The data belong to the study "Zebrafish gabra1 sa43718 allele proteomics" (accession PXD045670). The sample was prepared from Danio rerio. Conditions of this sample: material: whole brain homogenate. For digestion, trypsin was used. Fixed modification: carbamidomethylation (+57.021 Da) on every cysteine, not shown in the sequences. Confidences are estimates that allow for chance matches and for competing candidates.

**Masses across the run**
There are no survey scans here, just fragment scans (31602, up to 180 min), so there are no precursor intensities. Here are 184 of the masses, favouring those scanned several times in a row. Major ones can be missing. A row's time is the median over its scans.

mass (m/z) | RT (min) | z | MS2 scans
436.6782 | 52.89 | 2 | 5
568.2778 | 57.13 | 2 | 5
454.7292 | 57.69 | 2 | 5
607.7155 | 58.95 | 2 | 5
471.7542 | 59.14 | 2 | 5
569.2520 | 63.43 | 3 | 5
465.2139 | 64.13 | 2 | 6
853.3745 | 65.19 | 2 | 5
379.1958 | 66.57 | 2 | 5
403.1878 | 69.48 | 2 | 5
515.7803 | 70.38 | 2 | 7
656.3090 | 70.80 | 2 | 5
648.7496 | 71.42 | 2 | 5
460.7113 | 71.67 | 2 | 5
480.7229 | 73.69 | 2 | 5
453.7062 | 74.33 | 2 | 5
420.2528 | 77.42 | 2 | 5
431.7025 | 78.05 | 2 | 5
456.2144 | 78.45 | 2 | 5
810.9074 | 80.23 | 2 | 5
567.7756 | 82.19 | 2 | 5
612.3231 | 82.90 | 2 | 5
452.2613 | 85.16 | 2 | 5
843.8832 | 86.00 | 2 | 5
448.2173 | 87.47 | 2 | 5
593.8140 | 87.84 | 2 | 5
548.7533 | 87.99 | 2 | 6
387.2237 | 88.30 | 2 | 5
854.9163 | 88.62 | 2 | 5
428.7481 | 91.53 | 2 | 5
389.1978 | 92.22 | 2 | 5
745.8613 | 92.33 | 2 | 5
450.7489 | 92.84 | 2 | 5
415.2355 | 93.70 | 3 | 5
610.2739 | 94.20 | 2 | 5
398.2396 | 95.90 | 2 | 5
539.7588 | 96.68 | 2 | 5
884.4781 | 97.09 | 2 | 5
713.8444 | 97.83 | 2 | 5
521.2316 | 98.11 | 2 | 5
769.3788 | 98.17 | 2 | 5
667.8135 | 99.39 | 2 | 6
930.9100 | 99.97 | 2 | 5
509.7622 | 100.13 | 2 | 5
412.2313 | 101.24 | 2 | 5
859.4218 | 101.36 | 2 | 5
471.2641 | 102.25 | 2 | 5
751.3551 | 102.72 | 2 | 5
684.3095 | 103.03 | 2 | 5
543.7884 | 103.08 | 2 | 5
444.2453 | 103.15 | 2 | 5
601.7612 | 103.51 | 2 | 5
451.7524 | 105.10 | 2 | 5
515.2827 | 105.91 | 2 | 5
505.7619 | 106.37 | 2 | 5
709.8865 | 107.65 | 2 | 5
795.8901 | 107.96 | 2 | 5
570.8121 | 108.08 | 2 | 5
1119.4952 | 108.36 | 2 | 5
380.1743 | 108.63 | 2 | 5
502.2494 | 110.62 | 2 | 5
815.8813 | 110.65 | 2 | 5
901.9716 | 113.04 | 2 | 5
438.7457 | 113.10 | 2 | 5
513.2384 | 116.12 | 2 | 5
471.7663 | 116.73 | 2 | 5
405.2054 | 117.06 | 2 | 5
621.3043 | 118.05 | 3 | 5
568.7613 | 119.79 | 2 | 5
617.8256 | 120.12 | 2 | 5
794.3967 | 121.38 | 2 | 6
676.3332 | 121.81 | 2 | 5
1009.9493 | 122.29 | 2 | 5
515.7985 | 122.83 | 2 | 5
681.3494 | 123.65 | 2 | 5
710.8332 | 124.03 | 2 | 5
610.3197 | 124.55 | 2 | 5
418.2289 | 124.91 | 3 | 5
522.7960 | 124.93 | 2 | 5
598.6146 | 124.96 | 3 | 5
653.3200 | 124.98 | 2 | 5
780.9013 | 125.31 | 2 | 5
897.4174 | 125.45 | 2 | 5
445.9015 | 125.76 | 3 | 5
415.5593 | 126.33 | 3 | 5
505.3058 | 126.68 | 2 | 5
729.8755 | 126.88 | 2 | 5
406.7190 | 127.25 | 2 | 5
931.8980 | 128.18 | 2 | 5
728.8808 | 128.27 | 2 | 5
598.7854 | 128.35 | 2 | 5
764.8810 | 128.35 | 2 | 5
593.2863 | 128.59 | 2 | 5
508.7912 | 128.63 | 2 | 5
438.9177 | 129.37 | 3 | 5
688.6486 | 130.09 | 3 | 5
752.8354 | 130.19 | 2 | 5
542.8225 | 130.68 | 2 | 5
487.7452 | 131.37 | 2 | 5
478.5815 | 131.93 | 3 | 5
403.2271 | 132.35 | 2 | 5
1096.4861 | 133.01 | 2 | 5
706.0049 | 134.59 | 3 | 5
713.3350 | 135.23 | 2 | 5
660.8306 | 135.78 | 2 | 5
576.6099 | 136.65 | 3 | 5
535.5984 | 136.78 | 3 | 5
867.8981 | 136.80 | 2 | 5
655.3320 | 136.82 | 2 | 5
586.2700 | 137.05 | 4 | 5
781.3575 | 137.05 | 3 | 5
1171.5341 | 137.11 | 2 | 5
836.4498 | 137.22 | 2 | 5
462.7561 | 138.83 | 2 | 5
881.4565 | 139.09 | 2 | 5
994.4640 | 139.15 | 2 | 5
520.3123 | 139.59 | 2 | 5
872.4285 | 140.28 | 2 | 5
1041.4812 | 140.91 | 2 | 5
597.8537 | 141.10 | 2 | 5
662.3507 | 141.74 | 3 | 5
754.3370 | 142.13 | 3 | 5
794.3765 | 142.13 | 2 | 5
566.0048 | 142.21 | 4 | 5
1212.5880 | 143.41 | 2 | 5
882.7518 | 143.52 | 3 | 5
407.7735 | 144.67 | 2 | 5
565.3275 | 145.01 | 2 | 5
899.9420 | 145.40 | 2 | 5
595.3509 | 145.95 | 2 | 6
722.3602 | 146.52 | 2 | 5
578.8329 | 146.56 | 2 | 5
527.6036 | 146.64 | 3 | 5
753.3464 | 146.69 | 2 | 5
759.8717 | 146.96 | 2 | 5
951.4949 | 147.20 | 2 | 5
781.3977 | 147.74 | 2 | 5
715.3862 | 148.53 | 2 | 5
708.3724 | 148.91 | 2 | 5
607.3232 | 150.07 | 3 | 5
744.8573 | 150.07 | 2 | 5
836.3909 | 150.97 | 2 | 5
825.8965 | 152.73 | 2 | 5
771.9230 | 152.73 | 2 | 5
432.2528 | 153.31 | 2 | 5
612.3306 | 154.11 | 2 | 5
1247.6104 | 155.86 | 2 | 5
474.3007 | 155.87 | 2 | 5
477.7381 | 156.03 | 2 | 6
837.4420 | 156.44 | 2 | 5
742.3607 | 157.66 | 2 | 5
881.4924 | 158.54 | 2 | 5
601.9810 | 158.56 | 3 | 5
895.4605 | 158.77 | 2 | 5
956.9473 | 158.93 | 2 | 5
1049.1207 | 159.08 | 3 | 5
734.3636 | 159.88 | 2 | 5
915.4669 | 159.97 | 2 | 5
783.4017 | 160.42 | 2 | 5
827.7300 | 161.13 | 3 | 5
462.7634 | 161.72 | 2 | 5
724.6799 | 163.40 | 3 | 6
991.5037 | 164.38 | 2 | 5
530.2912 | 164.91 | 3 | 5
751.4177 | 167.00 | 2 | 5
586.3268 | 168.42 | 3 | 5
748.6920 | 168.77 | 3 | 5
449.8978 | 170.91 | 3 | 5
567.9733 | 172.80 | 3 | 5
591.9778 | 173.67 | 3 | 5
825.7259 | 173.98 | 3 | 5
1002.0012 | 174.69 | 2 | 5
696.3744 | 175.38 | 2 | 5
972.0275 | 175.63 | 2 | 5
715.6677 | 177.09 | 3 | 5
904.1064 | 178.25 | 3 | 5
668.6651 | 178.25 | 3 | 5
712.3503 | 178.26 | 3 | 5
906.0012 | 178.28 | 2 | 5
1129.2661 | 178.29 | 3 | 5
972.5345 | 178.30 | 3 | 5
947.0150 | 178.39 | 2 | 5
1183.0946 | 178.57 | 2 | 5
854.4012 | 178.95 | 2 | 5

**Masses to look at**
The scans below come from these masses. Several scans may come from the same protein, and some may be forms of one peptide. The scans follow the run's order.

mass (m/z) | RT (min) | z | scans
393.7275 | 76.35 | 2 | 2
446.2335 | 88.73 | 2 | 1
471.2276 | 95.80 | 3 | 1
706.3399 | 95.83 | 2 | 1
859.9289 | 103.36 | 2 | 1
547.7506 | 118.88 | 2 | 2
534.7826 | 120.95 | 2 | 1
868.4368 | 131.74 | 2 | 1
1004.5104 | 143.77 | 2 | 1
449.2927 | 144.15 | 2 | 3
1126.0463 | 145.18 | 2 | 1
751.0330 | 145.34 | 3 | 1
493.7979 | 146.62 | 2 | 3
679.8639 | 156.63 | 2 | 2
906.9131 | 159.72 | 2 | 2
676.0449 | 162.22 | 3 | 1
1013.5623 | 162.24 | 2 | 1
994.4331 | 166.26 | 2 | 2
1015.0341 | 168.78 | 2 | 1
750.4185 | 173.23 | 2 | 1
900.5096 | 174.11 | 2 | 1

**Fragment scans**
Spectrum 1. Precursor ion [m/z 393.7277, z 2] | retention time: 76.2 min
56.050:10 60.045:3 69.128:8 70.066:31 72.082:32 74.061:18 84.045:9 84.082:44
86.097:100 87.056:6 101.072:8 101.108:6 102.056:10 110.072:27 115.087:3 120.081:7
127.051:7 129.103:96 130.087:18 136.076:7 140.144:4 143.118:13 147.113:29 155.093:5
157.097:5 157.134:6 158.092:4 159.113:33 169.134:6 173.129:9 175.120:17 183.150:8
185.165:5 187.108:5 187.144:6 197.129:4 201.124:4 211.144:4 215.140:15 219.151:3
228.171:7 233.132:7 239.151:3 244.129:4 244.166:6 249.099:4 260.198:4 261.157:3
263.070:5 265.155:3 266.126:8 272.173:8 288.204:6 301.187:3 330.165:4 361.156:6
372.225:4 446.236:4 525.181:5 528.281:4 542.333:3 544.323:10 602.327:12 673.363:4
Peaks accounted for: 147.113 is y1 | 261.157 is y2 | 602.327 is y5 | 673.363 is y6 | 129.103 is y1-H2O | 130.087 is y1-NH3 | 244.129 is y2-NH3 | 157.134 is a2 | 84.082 is immonium K-NH3 | 86.097 is immonium L/I | 87.056 is immonium N | 101.108 is immonium K
Candidates, best first:
1) LANLNNK | 65%
From: Periplakin isoform X1 (ppl, A0AC58IPA3), if the peptide is right

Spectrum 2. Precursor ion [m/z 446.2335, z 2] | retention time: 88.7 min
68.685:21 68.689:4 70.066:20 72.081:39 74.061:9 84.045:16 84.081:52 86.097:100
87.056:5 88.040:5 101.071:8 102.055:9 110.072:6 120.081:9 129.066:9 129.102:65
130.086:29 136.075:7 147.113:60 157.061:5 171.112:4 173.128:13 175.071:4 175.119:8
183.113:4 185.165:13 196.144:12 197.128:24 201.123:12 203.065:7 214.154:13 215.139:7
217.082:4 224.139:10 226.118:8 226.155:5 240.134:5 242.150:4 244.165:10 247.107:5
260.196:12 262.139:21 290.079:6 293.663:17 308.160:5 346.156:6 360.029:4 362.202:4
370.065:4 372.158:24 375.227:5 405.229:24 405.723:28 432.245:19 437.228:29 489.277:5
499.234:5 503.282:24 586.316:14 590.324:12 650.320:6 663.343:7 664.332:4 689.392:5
Peaks accounted for: 147.113 is y1 | 262.139 is y2 | 375.227 is y3 | 432.245 is y4 | 503.282 is y5 | 650.320 is y6 | 242.150 is b2 | 129.102 is y1-H2O | 130.086 is y1-NH3 | 586.316 is y6-CH4SO | 224.139 is b2-H2O | 372.158 is b3-NH3 | 499.234 is b5-H2O | 101.071 is a1 | 214.154 is a2 | 437.228 is prec-H2O^2 | 84.045 is immonium Q-NH3 | 84.081 is immonium K-NH3 | 86.097 is immonium L/I | 88.040 is immonium D
Candidates, best first:
1) QLM[Oxidation]AGLDK | 99%
From: Periplakin isoform X1 (ppl, A0AC58IPA3)

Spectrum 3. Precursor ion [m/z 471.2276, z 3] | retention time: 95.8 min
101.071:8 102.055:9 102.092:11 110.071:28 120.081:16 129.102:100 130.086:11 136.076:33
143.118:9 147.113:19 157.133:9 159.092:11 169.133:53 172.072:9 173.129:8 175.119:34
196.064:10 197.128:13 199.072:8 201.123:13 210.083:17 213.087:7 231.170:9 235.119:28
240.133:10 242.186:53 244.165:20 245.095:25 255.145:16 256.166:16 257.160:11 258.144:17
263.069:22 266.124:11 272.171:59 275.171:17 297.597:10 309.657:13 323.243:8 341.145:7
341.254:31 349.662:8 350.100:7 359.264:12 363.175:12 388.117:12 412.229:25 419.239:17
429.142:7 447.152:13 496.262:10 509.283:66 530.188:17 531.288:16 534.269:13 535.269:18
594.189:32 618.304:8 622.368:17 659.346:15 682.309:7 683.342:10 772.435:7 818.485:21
Peaks accounted for: 147.113 is y1 | 275.171 is y2 | 412.229 is y3 | 509.283 is y4 | 255.145 is y4^2 | 622.368 is y5 | 818.485 is y7 | 263.069 is b2 | 350.100 is b3 | 447.152 is b4 | 594.189 is b5 | 129.102 is y1-H2O | 130.086 is y1-NH3 | 257.160 is y2-H2O | 258.144 is y2-NH3 | 199.072 is b2-CH4SO | 429.142 is b4-H2O | 530.188 is b5-CH4SO | 363.175 is int(PHQ) | 101.071 is immonium Q | 110.071 is immonium H
Candidates, best first:
1) M[Oxidation]DSPM[Oxidation]PVIPHQK | 99%
From: LIM domain-binding 3b (ldb3b, Q802V0)

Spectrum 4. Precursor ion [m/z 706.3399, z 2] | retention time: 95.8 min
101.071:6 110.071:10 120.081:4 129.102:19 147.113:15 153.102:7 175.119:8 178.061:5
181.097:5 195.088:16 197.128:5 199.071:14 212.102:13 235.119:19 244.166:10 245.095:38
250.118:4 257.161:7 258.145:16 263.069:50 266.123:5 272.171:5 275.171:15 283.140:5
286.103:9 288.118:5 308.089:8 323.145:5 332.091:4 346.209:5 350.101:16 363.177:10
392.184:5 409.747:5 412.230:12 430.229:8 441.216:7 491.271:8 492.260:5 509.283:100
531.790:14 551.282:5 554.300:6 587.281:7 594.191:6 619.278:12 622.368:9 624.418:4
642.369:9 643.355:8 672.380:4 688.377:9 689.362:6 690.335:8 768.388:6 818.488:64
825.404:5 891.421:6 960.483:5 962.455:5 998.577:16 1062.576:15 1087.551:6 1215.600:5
The same neutral mass as scan 3, in a different charge state and at about the same time. The peaks in common include that scan's b3, b5, y1, y2, y3, y4, y5 and y7.
Peaks accounted for: 147.113 is y1 | 275.171 is y2 | 412.230 is y3 | 509.283 is y4 | 622.368 is y5 | 818.488 is y7 | 409.747 is y7^2 | 1062.576 is y9 | 531.790 is y9^2 | 263.069 is b2 | 350.101 is b3 | 594.191 is b5 | 129.102 is y1-H2O | 257.161 is y2-H2O | 258.145 is y2-NH3 | 491.271 is y4-H2O | 492.260 is y4-NH3 | 998.577 is y9-CH4SO | 199.071 is b2-CH4SO | 286.103 is b3-CH4SO | 332.091 is b3-H2O | 197.128 is int(PV) | 235.119 is int(PH) | 245.095 is int(PM[Oxidation]) | 266.123 is int(HQ) | 363.177 is int(PHQ) | 441.216 is int(PM[Oxidation]PV) | 554.300 is int(PM[Oxidation]PVI) | 672.380 is int(PVIPHQ) | 101.071 is immonium Q | 110.071 is immonium H
Candidates, best first:
1) M[Oxidation]DSPM[Oxidation]PVIPHQK | 99%
From: LIM domain-binding 3b (ldb3b, Q802V0)

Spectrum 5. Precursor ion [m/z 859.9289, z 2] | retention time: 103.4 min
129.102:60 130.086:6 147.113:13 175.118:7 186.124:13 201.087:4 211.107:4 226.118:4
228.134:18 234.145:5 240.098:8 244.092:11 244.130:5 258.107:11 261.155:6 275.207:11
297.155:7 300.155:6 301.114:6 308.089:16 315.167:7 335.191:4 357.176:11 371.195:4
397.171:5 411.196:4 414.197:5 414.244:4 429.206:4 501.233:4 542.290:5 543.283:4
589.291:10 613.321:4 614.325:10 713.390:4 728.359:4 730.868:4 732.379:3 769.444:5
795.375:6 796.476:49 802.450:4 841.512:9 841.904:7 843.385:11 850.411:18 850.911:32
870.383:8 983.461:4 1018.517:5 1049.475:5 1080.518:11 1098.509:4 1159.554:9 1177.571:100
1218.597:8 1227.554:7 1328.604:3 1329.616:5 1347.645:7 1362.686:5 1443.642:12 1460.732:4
Peaks accounted for: 147.113 is y1 | 234.145 is y2 | 335.191 is y3 | 870.383 is y7 | 983.461 is y8 | 1080.518 is y9 | 1177.571 is y10 | 589.291 is y10^2 | 1362.686 is y12 | 228.134 is b2 | 357.176 is b3 | 414.197 is b4 | 542.290 is b5 | 129.102 is y1-H2O | 130.086 is y1-NH3 | 1159.554 is y10-H2O | 211.107 is b2-NH3 | 397.171 is b4-NH3 | 297.155 is int(EGK-H2O) | 301.114 is int(NEG) | 315.167 is int(EGK) | 429.206 is int(NEGK) | 728.359 is int(PPLYQE)
Candidates, best first:
1) INEGKPPLYQEDTSK | 90%
From: Periplakin isoform X1 (ppl, A0AC58IPA3)

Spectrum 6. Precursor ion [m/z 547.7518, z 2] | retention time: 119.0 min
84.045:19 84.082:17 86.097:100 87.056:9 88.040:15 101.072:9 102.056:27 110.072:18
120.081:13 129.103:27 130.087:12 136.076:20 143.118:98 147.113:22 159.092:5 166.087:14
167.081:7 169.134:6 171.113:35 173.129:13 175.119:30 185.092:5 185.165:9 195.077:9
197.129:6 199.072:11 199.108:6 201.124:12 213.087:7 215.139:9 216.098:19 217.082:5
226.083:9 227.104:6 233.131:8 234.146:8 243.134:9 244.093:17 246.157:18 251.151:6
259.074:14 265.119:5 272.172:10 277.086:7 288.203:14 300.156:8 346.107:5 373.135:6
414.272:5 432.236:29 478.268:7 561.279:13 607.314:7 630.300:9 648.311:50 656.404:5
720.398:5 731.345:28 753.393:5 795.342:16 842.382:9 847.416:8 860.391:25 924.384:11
Peaks accounted for: 175.119 is y1 | 246.157 is y2 | 432.236 is y3 | 561.279 is y4 | 648.311 is y5 | 795.342 is y6 | 924.384 is y7 | 171.113 is b2 | 300.156 is b3 | 630.300 is y5-H2O | 731.345 is y6-CH4SO | 860.391 is y7-CH4SO | 143.118 is a2 | 199.072 is int(SE-H2O) | 215.139 is int(LE-CO) | 217.082 is int(SE) | 243.134 is int(LE) | 259.074 is int(EM[Oxidation]-H2O) | 277.086 is int(EM[Oxidation]) | 84.045 is immonium E-H2O | 86.097 is immonium L/I | 102.056 is immonium E | 159.092 is immonium W
Candidates, best first:
1) GLEM[Oxidation]SEWAR | 99%
From: LIM domain-binding 3b (ldb3b, Q802V0)

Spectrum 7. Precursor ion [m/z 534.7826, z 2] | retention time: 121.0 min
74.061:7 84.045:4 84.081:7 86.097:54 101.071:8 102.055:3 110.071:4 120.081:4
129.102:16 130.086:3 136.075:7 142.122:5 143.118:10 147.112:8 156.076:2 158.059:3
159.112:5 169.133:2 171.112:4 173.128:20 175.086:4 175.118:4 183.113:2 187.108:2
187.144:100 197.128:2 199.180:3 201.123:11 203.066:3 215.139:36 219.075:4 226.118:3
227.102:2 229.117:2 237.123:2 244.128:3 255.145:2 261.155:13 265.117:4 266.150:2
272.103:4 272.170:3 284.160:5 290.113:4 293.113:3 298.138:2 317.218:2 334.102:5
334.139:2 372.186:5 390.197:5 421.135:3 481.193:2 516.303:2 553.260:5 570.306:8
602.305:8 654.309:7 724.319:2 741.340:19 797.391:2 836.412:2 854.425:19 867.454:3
Peaks accounted for: 147.112 is y1 | 261.155 is y2 | 390.197 is y3 | 553.260 is y4 | 654.309 is y5 | 741.340 is y6 | 854.425 is y7 | 215.139 is b2 | 516.303 is b5 | 129.102 is y1-H2O | 130.086 is y1-NH3 | 244.128 is y2-NH3 | 372.186 is y3-H2O | 724.319 is y6-NH3 | 836.412 is y7-H2O | 197.128 is b2-H2O | 74.061 is a1 | 187.144 is a2 | 173.128 is int(LS-CO) | 183.113 is int(LS-H2O) | 201.123 is int(LS) | 237.123 is int(TY-CO) | 265.117 is int(TY) | 293.113 is int(YE) | 481.193 is int(STYE) | 84.045 is immonium E-H2O | 84.081 is immonium K-NH3 | 86.097 is immonium L/I | 102.055 is immonium E | 136.075 is immonium Y
Candidates, best first:
1) TLLSTYENK | 99%
From: Periplakin isoform X1 (ppl, A0AC58IPA3)

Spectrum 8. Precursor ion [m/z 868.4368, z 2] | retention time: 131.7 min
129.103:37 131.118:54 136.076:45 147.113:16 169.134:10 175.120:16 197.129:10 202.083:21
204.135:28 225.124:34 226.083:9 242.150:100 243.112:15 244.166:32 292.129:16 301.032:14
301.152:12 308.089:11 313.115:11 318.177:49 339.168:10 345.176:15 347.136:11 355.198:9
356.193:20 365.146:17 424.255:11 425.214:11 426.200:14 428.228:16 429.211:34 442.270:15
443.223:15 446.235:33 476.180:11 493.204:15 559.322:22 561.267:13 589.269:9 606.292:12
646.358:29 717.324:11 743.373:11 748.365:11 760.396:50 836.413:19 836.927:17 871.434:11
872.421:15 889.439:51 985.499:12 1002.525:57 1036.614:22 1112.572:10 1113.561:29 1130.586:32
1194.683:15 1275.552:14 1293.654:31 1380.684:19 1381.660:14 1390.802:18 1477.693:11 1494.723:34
Peaks accounted for: 147.113 is y1 | 204.135 is y2 | 318.177 is y3 | 446.235 is y4 | 559.322 is y5 | 646.358 is y6 | 760.396 is y7 | 889.439 is y8 | 1002.525 is y9 | 1130.586 is y10 | 1293.654 is y11 | 1380.684 is y12 | 1494.723 is y13 | 242.150 is b2 | 356.193 is b3 | 443.223 is b4 | 606.292 is b5 | 129.103 is y1-H2O | 301.152 is y3-NH3 | 428.228 is y4-H2O | 429.211 is y4-NH3 | 743.373 is y7-NH3 | 871.434 is y8-H2O | 872.421 is y8-NH3 | 985.499 is y9-NH3 | 1112.572 is y10-H2O | 1113.561 is y10-NH3 | 1477.693 is y13-NH3 | 225.124 is b2-NH3 | 339.168 is b3-NH3 | 425.214 is b4-H2O | 426.200 is b4-NH3 | 589.269 is b5-NH3 | 717.324 is b6-NH3 | 202.083 is int(NS) | 243.112 is int(QN) | 292.129 is int(YQ) | 347.136 is int(NSY-H2O) | 365.146 is int(NSY) | 493.204 is int(QNSY) | 136.076 is immonium Y
Candidates, best first:
1) LQNSYQLENSLQNGK | 99%
From: Periplakin isoform X1 (ppl, A0AC58IPA3)

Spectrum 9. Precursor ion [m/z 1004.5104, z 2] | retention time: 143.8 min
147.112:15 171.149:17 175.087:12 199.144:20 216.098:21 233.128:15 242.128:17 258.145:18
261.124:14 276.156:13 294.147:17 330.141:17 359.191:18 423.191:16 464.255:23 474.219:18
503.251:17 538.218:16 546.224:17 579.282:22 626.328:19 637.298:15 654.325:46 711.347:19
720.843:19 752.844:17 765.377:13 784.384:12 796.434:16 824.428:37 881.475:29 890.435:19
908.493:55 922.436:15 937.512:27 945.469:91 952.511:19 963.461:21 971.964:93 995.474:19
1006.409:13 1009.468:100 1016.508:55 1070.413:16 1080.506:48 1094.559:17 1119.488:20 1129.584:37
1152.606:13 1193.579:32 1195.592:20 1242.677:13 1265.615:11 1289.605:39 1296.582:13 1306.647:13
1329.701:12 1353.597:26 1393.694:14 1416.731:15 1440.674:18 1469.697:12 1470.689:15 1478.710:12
Peaks accounted for: 147.112 is y1 | 294.147 is y2 | 464.255 is y4 | 579.282 is y5 | 765.377 is y7 | 1009.468 is y9 | 1080.506 is y10 | 1193.579 is y11 | 1393.694 is y13 | 199.144 is b2 | 945.469 is y9-CH4SO | 1016.508 is y10-CH4SO | 1129.584 is y11-CH4SO | 1242.677 is y12-CH4SO | 1329.701 is y13-CH4SO | 1416.731 is y14-CH4SO | 171.149 is a2 | 330.141 is int(SQN) | 546.224 is int(PM[Oxidation]SVD)
Candidates, best first:
1) VVSQNSSLLAPM[Oxidation]SVDAVM[Oxidation]K | 99%
From: T-complex protein 1 subunit delta (cct4, Q6PH46)

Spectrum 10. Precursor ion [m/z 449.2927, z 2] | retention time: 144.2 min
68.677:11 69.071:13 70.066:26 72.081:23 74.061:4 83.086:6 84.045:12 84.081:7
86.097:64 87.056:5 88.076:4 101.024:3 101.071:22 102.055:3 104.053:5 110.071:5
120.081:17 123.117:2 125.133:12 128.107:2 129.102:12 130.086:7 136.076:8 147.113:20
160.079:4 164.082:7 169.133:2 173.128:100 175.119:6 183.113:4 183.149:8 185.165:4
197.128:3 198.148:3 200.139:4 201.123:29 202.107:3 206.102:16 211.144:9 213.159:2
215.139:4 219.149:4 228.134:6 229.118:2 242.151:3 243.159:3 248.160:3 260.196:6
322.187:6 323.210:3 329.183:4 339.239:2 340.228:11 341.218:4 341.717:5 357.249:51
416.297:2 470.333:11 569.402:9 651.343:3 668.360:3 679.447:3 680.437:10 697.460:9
Peaks accounted for: 147.113 is y1 | 260.196 is y2 | 357.249 is y3 | 470.333 is y4 | 569.402 is y5 | 697.460 is y6 | 201.123 is b2 | 329.183 is b3 | 129.102 is y1-H2O | 130.086 is y1-NH3 | 339.239 is y3-H2O | 680.437 is y6-NH3 | 183.113 is b2-H2O | 173.128 is a2 | 183.149 is int(LP-CO) | 185.165 is int(VL-CO) | 200.139 is int(QV-CO) | 211.144 is int(LP) | 213.159 is int(VL) | 228.134 is int(QV) | 242.151 is int(LQ) | 341.218 is int(LQV) | 70.066 is immonium P | 72.081 is immonium V | 84.045 is immonium Q-NH3 | 84.081 is immonium K-NH3 | 86.097 is immonium L/I | 101.071 is immonium Q
Candidates, best first:
1) SLQVLPLK | 99%
From: Periplakin isoform X1 (ppl, A0AC58IPA3)

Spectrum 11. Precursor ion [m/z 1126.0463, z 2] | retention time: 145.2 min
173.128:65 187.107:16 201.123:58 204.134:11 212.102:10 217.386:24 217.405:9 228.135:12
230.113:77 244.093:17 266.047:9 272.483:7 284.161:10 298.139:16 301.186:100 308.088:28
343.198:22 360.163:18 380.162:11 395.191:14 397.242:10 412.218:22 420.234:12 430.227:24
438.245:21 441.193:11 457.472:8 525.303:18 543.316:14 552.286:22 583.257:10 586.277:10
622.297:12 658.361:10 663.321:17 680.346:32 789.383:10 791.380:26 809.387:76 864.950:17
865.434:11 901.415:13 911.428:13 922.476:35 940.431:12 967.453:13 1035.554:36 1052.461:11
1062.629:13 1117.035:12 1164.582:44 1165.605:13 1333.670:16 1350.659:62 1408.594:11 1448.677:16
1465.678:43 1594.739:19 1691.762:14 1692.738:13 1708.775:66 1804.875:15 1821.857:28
Peaks accounted for: 204.134 is y2 | 301.186 is y3 | 438.245 is y4 | 552.286 is y5 | 680.346 is y6 | 809.387 is y7 | 922.476 is y8 | 1035.554 is y9 | 1164.582 is y10 | 1350.659 is y12 | 1465.678 is y13 | 1594.739 is y14 | 1708.775 is y15 | 1821.857 is y16 | 911.428 is y16^2 | 201.123 is b2 | 430.227 is b4 | 543.316 is b5 | 901.415 is b8 | 187.107 is y2-NH3 | 420.234 is y4-H2O | 663.321 is y6-NH3 | 791.380 is y7-H2O | 1448.677 is y13-NH3 | 1691.762 is y15-NH3 | 284.161 is b3-H2O | 412.218 is b4-H2O | 525.303 is b5-H2O | 940.431 is b9-H2O | 967.453 is b17-NH3^2 | 173.128 is a2 | 1117.035 is prec-H2O^2 | 212.102 is int(TQ-H2O) | 228.135 is int(LN) | 230.113 is int(TQ) | 244.093 is int(NE) | 343.198 is int(TQL)
Candidates, best first:
1) TVTQLNEDGEELIEQNHPGK | 99%
From: Periplakin isoform X1 (ppl, A0AC58IPA3)

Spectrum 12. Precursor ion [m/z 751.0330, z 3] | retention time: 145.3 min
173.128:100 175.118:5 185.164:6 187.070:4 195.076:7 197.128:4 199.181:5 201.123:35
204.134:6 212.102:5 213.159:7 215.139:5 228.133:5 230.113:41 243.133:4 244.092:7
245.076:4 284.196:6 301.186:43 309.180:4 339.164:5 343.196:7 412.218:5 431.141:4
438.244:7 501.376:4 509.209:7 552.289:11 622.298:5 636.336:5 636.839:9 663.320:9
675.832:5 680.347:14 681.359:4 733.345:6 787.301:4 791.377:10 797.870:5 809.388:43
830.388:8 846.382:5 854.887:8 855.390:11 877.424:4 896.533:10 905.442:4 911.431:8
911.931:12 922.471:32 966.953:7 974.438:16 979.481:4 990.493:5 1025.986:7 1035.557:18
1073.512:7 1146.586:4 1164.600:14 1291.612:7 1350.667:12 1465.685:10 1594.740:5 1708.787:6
The same neutral mass as scan 11, in a different charge state and at about the same time. The peaks in common include scan 11's y8, y9, y10, y12, y13, y14, y15 and y16^2.
Peaks accounted for: 204.134 is y2 | 301.186 is y3 | 438.244 is y4 | 552.289 is y5 | 680.347 is y6 | 809.388 is y7 | 922.471 is y8 | 1035.557 is y9 | 1164.600 is y10 | 1350.667 is y12 | 675.832 is y12^2 | 1465.685 is y13 | 733.345 is y13^2 | 1594.740 is y14 | 797.870 is y14^2 | 1708.787 is y15 | 854.887 is y15^2 | 911.431 is y16^2 | 1025.986 is y18^2 | 201.123 is b2 | 663.320 is y6-NH3 | 791.377 is y7-H2O | 905.442 is y8-NH3 | 1146.586 is y10-H2O | 846.382 is y15-NH3^2 | 412.218 is b4-H2O | 966.953 is b17-H2O^2 | 173.128 is a2 | 187.070 is int(GE) | 212.102 is int(TQ-H2O) | 215.139 is int(EL-CO) | 228.133 is int(LN) | 230.113 is int(TQ) | 243.133 is int(EL) | 244.092 is int(NE) | 245.076 is int(ED) | 343.196 is int(TQL) | 431.141 is int(EDGE) | 509.209 is int(EQNH) | 855.390 is y15^2 M+1 | 911.931 is y16^2 M+1
Candidates, best first:
1) TVTQLNEDGEELIEQNHPGK | 99%
From: Periplakin isoform X1 (ppl, A0AC58IPA3)

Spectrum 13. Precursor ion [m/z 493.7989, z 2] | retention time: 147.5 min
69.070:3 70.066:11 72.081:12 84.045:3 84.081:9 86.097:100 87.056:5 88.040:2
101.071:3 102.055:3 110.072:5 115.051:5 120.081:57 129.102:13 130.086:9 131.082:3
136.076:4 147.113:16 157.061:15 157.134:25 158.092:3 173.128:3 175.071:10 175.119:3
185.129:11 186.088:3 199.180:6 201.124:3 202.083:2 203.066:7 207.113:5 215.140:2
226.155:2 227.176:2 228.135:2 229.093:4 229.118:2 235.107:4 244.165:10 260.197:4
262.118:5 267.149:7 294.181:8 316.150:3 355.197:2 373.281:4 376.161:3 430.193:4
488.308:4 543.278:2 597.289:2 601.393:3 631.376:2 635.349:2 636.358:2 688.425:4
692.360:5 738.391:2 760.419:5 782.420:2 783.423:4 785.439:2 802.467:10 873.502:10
Peaks accounted for: 147.113 is y1 | 260.197 is y2 | 373.281 is y3 | 488.308 is y4 | 601.393 is y5 | 688.425 is y6 | 802.467 is y7 | 873.502 is y8 | 185.129 is b2 | 129.102 is y1-H2O | 130.086 is y1-NH3 | 785.439 is y7-NH3 | 597.289 is b6-NH3 | 157.134 is a2 | 158.092 is int(AN-CO) | 173.128 is int(SL-CO) | 186.088 is int(AN) | 199.180 is int(LL-CO) | 201.124 is int(SL) | 202.083 is int(NS) | 227.176 is int(LL) | 229.118 is int(LD) | 316.150 is int(SLD) | 430.193 is int(NSLD) | 84.081 is immonium K-NH3 | 86.097 is immonium L/I | 87.056 is immonium N | 88.040 is immonium D
Candidates, best first:
1) IANSLDLLK | 99%
From: Periplakin isoform X1 (ppl, A0AC58IPA3)

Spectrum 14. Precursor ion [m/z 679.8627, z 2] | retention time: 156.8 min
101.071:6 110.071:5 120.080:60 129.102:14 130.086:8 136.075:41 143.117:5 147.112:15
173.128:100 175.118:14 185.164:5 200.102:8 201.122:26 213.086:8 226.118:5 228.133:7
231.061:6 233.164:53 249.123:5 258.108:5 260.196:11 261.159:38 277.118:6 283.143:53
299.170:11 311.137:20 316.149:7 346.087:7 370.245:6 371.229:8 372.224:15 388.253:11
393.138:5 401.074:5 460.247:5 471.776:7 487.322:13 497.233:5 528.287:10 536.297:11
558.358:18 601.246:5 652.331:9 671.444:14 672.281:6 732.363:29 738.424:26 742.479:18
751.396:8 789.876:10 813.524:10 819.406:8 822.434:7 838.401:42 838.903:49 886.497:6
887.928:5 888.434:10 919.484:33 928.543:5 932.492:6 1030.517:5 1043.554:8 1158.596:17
Peaks accounted for: 147.112 is y1 | 260.196 is y2 | 388.253 is y3 | 487.322 is y4 | 558.358 is y5 | 671.444 is y6 | 742.479 is y7 | 928.543 is y9 | 1158.596 is y11 | 201.122 is b2 | 316.149 is b3 | 129.102 is y1-H2O | 130.086 is y1-NH3 | 370.245 is y3-H2O | 371.229 is y3-NH3 | 173.128 is a2 | 258.108 is int(DAA) | 299.170 is int(AVQ) | 346.087 is int(DDD) | 101.071 is immonium Q
Candidates, best first:
1) SLDDDAALAVQLK | 99%
From: Periplakin isoform X1 (ppl, A0AC58IPA3)

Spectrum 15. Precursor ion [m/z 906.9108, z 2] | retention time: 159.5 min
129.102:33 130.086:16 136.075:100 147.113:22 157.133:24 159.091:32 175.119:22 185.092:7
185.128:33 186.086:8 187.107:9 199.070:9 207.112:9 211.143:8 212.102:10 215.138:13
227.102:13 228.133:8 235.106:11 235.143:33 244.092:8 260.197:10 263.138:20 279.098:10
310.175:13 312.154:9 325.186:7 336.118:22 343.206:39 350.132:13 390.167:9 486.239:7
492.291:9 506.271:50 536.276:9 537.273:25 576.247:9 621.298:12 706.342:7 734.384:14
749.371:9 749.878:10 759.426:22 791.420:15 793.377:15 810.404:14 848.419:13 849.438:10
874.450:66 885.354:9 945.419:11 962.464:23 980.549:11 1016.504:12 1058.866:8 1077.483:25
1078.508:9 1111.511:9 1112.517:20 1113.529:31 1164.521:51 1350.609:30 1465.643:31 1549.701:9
Peaks accounted for: 175.119 is y1 | 343.206 is y3 | 506.271 is y4 | 621.298 is y5 | 734.384 is y6 | 848.419 is y7 | 962.464 is y8 | 1077.483 is y9 | 1164.521 is y10 | 1350.609 is y11 | 1465.643 is y12 | 185.128 is b2 | 157.133 is a2 | 207.112 is int(AY-CO) | 228.133 is int(NL) | 235.106 is int(AY) | 279.098 is int(YD) | 350.132 is int(AYD) | 136.075 is immonium Y | 159.091 is immonium W
Candidates, best first:
1) IAYDWSDNNLDYPAR | 99%
From: Periplakin isoform X1 (ppl, A0AC58IPA3)

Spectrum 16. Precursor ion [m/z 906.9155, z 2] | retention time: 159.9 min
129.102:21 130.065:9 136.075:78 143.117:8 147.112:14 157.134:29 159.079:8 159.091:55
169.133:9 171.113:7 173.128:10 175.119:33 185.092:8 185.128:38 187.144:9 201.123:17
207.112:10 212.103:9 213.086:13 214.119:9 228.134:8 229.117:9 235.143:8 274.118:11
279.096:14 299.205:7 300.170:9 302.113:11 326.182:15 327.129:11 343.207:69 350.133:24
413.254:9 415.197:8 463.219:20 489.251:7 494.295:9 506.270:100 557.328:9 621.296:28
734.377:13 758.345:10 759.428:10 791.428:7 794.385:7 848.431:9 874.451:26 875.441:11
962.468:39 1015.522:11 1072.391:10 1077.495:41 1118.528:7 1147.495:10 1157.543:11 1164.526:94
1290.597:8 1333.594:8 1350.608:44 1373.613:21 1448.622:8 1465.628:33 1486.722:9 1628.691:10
The same precursor as scan 15 and at about the same time. The peaks in common include that scan's y5, y6, y7, y8, y9, y10, y11 and y12.
Peaks accounted for: 175.119 is y1 | 343.207 is y3 | 506.270 is y4 | 621.296 is y5 | 734.377 is y6 | 848.431 is y7 | 962.468 is y8 | 1077.495 is y9 | 1164.526 is y10 | 1350.608 is y11 | 1465.628 is y12 | 1628.691 is y13 | 185.128 is b2 | 463.219 is b4 | 326.182 is y3-NH3 | 489.251 is y4-NH3 | 1147.495 is y10-NH3 | 1333.594 is y11-NH3 | 1448.622 is y12-NH3 | 157.134 is a2 | 201.123 is int(LD-CO) | 228.134 is int(NL) | 229.117 is int(LD) | 274.118 is int(WS) | 279.096 is int(YD) | 302.113 is int(DW) | 350.133 is int(AYD) | 136.075 is immonium Y | 159.091 is immonium W
Candidates, best first:
1) IAYDWSDNNLDYPAR | 99%
From: Periplakin isoform X1 (ppl, A0AC58IPA3)

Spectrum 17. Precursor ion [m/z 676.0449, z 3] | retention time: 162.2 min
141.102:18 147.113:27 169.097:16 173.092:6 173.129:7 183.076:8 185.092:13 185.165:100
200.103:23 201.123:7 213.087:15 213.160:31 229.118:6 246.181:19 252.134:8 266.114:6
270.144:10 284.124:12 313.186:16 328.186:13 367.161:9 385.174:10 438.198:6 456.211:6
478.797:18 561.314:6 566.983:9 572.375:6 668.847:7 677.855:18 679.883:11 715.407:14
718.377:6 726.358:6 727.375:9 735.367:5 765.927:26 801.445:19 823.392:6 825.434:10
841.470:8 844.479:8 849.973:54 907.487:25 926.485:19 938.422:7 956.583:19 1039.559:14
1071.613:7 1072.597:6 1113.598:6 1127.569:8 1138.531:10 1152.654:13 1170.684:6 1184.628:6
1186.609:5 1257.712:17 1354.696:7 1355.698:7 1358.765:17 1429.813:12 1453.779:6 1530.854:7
Peaks accounted for: 147.113 is y1 | 246.181 is y2 | 173.129 is y3^2 | 572.375 is y5 | 956.583 is y8 | 478.797 is y8^2 | 1071.613 is y9 | 1170.684 is y10 | 1257.712 is y11 | 1358.765 is y12 | 679.883 is y12^2 | 715.407 is y13^2 | 1530.854 is y14 | 765.927 is y14^2 | 801.445 is y15^2 | 849.973 is y16^2 | 566.983 is y16^3 | 907.487 is y17^2 | 213.160 is b2 | 328.186 is b3 | 185.165 is a2 | 141.102 is int(PA-CO) | 169.097 is int(PA) | 173.092 is int(AT) | 185.092 is int(DP-CO) | 201.123 is int(ID-CO) | 213.087 is int(DP) | 229.118 is int(ID) | 252.134 is int(PAT-H2O) | 270.144 is int(PAT) | 284.124 is int(DPA) | 313.186 is int(NVV) | 385.174 is int(DPAT)
Candidates, best first:
1) VIDPATATSVDLRDINVVK | 99%
From: T-complex protein 1 subunit delta (cct4, Q6PH46)

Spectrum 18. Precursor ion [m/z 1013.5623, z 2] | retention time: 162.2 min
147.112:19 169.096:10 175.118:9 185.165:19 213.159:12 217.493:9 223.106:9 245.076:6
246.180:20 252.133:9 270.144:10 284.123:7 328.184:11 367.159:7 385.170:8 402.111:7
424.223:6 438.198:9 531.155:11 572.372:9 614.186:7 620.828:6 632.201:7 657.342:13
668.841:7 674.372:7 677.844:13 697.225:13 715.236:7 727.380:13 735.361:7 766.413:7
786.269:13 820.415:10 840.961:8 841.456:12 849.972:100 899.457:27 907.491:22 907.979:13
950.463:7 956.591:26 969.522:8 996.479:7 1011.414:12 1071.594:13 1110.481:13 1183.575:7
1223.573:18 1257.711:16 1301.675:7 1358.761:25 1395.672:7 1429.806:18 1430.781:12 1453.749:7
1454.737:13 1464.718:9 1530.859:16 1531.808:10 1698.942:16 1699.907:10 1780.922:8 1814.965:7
The same neutral mass as scan 17, in a different charge state and at about the same time. Shared peaks include that scan's y2, y5, y8, y11, y12, y14, y16^2 and y17^2.
Peaks accounted for: 147.112 is y1 | 246.180 is y2 | 572.372 is y5 | 956.591 is y8 | 1257.711 is y11 | 1358.761 is y12 | 1429.806 is y13 | 1530.859 is y14 | 1698.942 is y16 | 849.972 is y16^2 | 907.491 is y17^2 | 213.159 is b2 | 328.184 is b3 | 1454.737 is b14 | 841.456 is b16^2 | 1780.922 is b17 | 840.961 is y16-H2O^2 | 185.165 is a2 | 169.096 is int(PA) | 252.133 is int(PAT-H2O) | 270.144 is int(PAT) | 284.123 is int(DPA) | 385.170 is int(DPAT)
Candidates, best first:
1) VIDPATATSVDLRDINVVK | 99%
From: T-complex protein 1 subunit delta (cct4, Q6PH46)

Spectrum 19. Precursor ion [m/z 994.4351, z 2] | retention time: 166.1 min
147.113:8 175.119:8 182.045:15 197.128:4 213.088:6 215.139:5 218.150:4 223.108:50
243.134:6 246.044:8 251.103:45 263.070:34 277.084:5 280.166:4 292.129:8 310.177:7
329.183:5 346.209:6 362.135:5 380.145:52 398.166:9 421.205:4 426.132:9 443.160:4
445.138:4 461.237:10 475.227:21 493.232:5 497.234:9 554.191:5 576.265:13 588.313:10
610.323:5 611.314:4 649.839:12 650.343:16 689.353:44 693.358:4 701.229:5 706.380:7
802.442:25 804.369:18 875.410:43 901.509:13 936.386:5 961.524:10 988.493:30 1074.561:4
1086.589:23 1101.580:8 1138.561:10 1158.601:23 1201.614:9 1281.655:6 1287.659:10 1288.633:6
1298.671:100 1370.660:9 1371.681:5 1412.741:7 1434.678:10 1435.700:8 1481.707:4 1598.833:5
Peaks accounted for: 147.113 is y1 | 218.150 is y2 | 346.209 is y3 | 461.237 is y4 | 576.265 is y5 | 689.353 is y6 | 804.369 is y7 | 875.410 is y8 | 988.493 is y9 | 1101.580 is y10 | 1158.601 is y11 | 1287.659 is y12 | 1434.678 is y13 | 263.070 is b2 | 426.132 is b3 | 554.191 is b4 | 701.229 is b5 | 329.183 is y3-NH3 | 362.135 is b3-CH4SO
Candidates, best first:
1) DM[Oxidation]YQM[Oxidation]EGLIADLDDQAK | 99%
From: Periplakin isoform X1 (ppl, A0AC58IPA3)

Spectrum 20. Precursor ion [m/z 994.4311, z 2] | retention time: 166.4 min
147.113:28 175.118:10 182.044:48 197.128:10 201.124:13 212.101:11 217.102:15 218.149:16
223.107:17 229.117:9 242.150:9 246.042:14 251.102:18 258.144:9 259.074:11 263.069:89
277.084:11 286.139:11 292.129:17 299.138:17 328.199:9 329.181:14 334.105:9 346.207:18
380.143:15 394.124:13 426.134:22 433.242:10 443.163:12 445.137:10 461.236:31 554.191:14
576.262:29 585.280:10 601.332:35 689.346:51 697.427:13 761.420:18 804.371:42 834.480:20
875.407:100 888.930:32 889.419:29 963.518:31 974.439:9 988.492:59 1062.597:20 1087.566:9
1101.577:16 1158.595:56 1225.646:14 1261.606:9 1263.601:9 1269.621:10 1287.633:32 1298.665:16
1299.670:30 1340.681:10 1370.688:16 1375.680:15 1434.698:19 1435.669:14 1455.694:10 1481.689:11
Same precursor as scan 19 and at about the same time. The peaks in common include that scan's y5, y6, y7, y8, y9, y10, y11 and y12.
Peaks accounted for: 147.113 is y1 | 218.149 is y2 | 346.207 is y3 | 461.236 is y4 | 576.262 is y5 | 689.346 is y6 | 804.371 is y7 | 875.407 is y8 | 988.492 is y9 | 1101.577 is y10 | 1158.595 is y11 | 1287.633 is y12 | 263.069 is b2 | 426.134 is b3 | 554.191 is b4 | 201.124 is y2-NH3 | 328.199 is y3-H2O | 329.181 is y3-NH3 | 1269.621 is y12-H2O | 229.117 is int(DL) | 259.074 is int(M[Oxidation]E-H2O) | 277.084 is int(M[Oxidation]E) | 292.129 is int(YQ) | 334.105 is int(M[Oxidation]EG)
Candidates, best first:
1) DM[Oxidation]YQM[Oxidation]EGLIADLDDQAK | 99%
From: Periplakin isoform X1 (ppl, A0AC58IPA3)

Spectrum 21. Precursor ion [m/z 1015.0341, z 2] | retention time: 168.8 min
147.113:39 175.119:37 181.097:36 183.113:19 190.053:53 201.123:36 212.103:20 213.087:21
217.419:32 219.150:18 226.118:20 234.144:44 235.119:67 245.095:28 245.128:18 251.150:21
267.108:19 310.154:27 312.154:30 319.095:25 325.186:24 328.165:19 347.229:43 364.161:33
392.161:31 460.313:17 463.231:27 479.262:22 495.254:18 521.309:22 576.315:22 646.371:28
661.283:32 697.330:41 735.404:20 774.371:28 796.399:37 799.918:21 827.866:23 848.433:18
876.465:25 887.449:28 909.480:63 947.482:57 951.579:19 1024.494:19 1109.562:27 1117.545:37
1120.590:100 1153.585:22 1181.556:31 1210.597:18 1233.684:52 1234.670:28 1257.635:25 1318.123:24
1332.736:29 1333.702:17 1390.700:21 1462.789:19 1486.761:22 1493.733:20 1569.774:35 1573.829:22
Peaks accounted for: 147.113 is y1 | 234.144 is y2 | 347.229 is y3 | 460.313 is y4 | 646.371 is y6 | 876.465 is y8 | 1120.590 is y10 | 1233.684 is y11 | 1332.736 is y12 | 799.918 is y14^2 | 697.330 is b6 | 796.399 is b7 | 909.480 is b8 | 1569.774 is b14 | 219.150 is a2 | 364.161 is int(PHE) | 463.231 is int(PHEV) | 479.262 is int(HEVL) | 576.315 is int(PHEVL) | 661.283 is int(PFTEGE)
Candidates, best first:
1) FVSPHEVLPFTEGEILSK | 99%
From: Translation initiation factor eIF2B subunit beta (eif2b2, Q6NXC7)

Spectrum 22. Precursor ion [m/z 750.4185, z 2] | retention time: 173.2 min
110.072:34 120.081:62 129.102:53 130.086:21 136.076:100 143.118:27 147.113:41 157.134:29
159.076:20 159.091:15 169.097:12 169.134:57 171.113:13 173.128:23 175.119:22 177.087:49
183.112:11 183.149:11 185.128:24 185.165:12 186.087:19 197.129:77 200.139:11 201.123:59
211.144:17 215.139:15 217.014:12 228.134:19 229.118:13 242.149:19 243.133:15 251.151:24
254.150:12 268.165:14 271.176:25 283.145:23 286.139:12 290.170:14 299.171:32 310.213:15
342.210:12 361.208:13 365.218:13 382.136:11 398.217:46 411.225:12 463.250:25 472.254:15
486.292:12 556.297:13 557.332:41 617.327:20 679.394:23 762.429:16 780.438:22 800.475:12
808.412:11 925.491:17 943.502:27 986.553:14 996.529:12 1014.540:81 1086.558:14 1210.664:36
Peaks accounted for: no assignments
Candidates, best first: not identified

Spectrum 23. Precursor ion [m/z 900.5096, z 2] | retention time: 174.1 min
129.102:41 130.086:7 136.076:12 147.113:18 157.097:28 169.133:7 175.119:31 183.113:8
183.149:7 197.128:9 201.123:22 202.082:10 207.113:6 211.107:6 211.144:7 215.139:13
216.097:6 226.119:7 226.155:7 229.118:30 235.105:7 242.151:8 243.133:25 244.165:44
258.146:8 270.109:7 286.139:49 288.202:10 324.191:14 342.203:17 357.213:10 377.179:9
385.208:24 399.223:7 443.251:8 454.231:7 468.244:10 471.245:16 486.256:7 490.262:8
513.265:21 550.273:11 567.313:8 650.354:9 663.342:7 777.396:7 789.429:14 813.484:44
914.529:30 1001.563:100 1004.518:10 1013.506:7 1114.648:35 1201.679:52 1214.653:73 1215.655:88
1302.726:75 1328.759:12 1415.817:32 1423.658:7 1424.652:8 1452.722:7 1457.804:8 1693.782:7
Peaks accounted for: 175.119 is y1 | 377.179 is y3 | 490.262 is y4 | 813.484 is y7 | 914.529 is y8 | 1001.563 is y9 | 1114.648 is y10 | 1201.679 is y11 | 1302.726 is y12 | 1415.817 is y13 | 157.097 is b2 | 286.139 is b3 | 385.208 is b4 | 129.102 is a2 | 258.146 is a3 | 357.213 is a4 | 183.113 is int(SI-H2O) | 183.149 is int(PL-CO) | 197.128 is int(LT-H2O) | 201.123 is int(SI) | 211.144 is int(PL) | 215.139 is int(LT) | 399.223 is int(ISTP) | 443.251 is int(EVLT)
Candidates, best first:
1) GVEVLTSISTPLLLSDR | 99%
From: T-complex protein 1 subunit delta (cct4, Q6PH46)
Apparently also in the isolation window: EVIELPLTNPELFQR (2+, m/z 899.49): 229.118 is b2 | 342.203 is b3 | 471.245 is b4 | 789.429 is y6 | 1004.518 is y8 | 1214.653 is y10

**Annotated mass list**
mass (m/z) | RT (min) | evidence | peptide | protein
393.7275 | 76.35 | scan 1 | LANLNNK (uncertain) | ppl, if the peptide is right
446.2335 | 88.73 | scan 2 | QLM[Oxidation]AGLDK | ppl
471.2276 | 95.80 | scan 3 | M[Oxidation]DSPM[Oxidation]PVIPHQK | ldb3b
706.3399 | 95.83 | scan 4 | M[Oxidation]DSPM[Oxidation]PVIPHQK | ldb3b
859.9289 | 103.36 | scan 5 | INEGKPPLYQEDTSK | ppl
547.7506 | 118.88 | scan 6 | GLEM[Oxidation]SEWAR | ldb3b
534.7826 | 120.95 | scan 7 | TLLSTYENK | ppl
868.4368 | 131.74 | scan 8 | LQNSYQLENSLQNGK | ppl
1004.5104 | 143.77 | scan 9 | VVSQNSSLLAPM[Oxidation]SVDAVM[Oxidation]K | cct4
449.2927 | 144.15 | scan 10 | SLQVLPLK | ppl
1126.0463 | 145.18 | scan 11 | TVTQLNEDGEELIEQNHPGK | ppl
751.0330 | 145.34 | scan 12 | TVTQLNEDGEELIEQNHPGK | ppl
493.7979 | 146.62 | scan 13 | IANSLDLLK | ppl
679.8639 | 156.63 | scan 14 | SLDDDAALAVQLK | ppl
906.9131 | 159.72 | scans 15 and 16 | IAYDWSDNNLDYPAR | ppl
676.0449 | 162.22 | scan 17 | VIDPATATSVDLRDINVVK | cct4
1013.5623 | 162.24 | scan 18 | VIDPATATSVDLRDINVVK | cct4
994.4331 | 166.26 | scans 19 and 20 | DM[Oxidation]YQM[Oxidation]EGLIADLDDQAK | ppl
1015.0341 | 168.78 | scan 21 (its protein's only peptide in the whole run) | FVSPHEVLPFTEGEILSK | eif2b2 (rests on one peptide)
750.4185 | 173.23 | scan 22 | unlabelled | -
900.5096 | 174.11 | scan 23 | GVEVLTSISTPLLLSDR | cct4

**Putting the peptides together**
- Scans 2, 5, 7, 8, 10, 11, 12, 13, 14, 15, 16, 19 and 20: 10 peptides of Periplakin isoform X1 (ppl, A0AC58IPA3). These scans cover residues 67-81, 83-104, 243-257, 275-294, 359-375, 391-398, 514-521 and 619-642 of its 1766 residues. Scan 1 may belong here too.
- Scans 3, 4 and 6: 2 peptides of LIM domain-binding 3b (ldb3b, Q802V0). These scans cover residues 97-108 and 219-227 of its 292 residues.
- Scans 9, 17, 18 and 23: 3 peptides of T-complex protein 1 subunit delta (cct4, Q6PH46). These scans cover residues 138-154 and 169-206 of its 533 residues.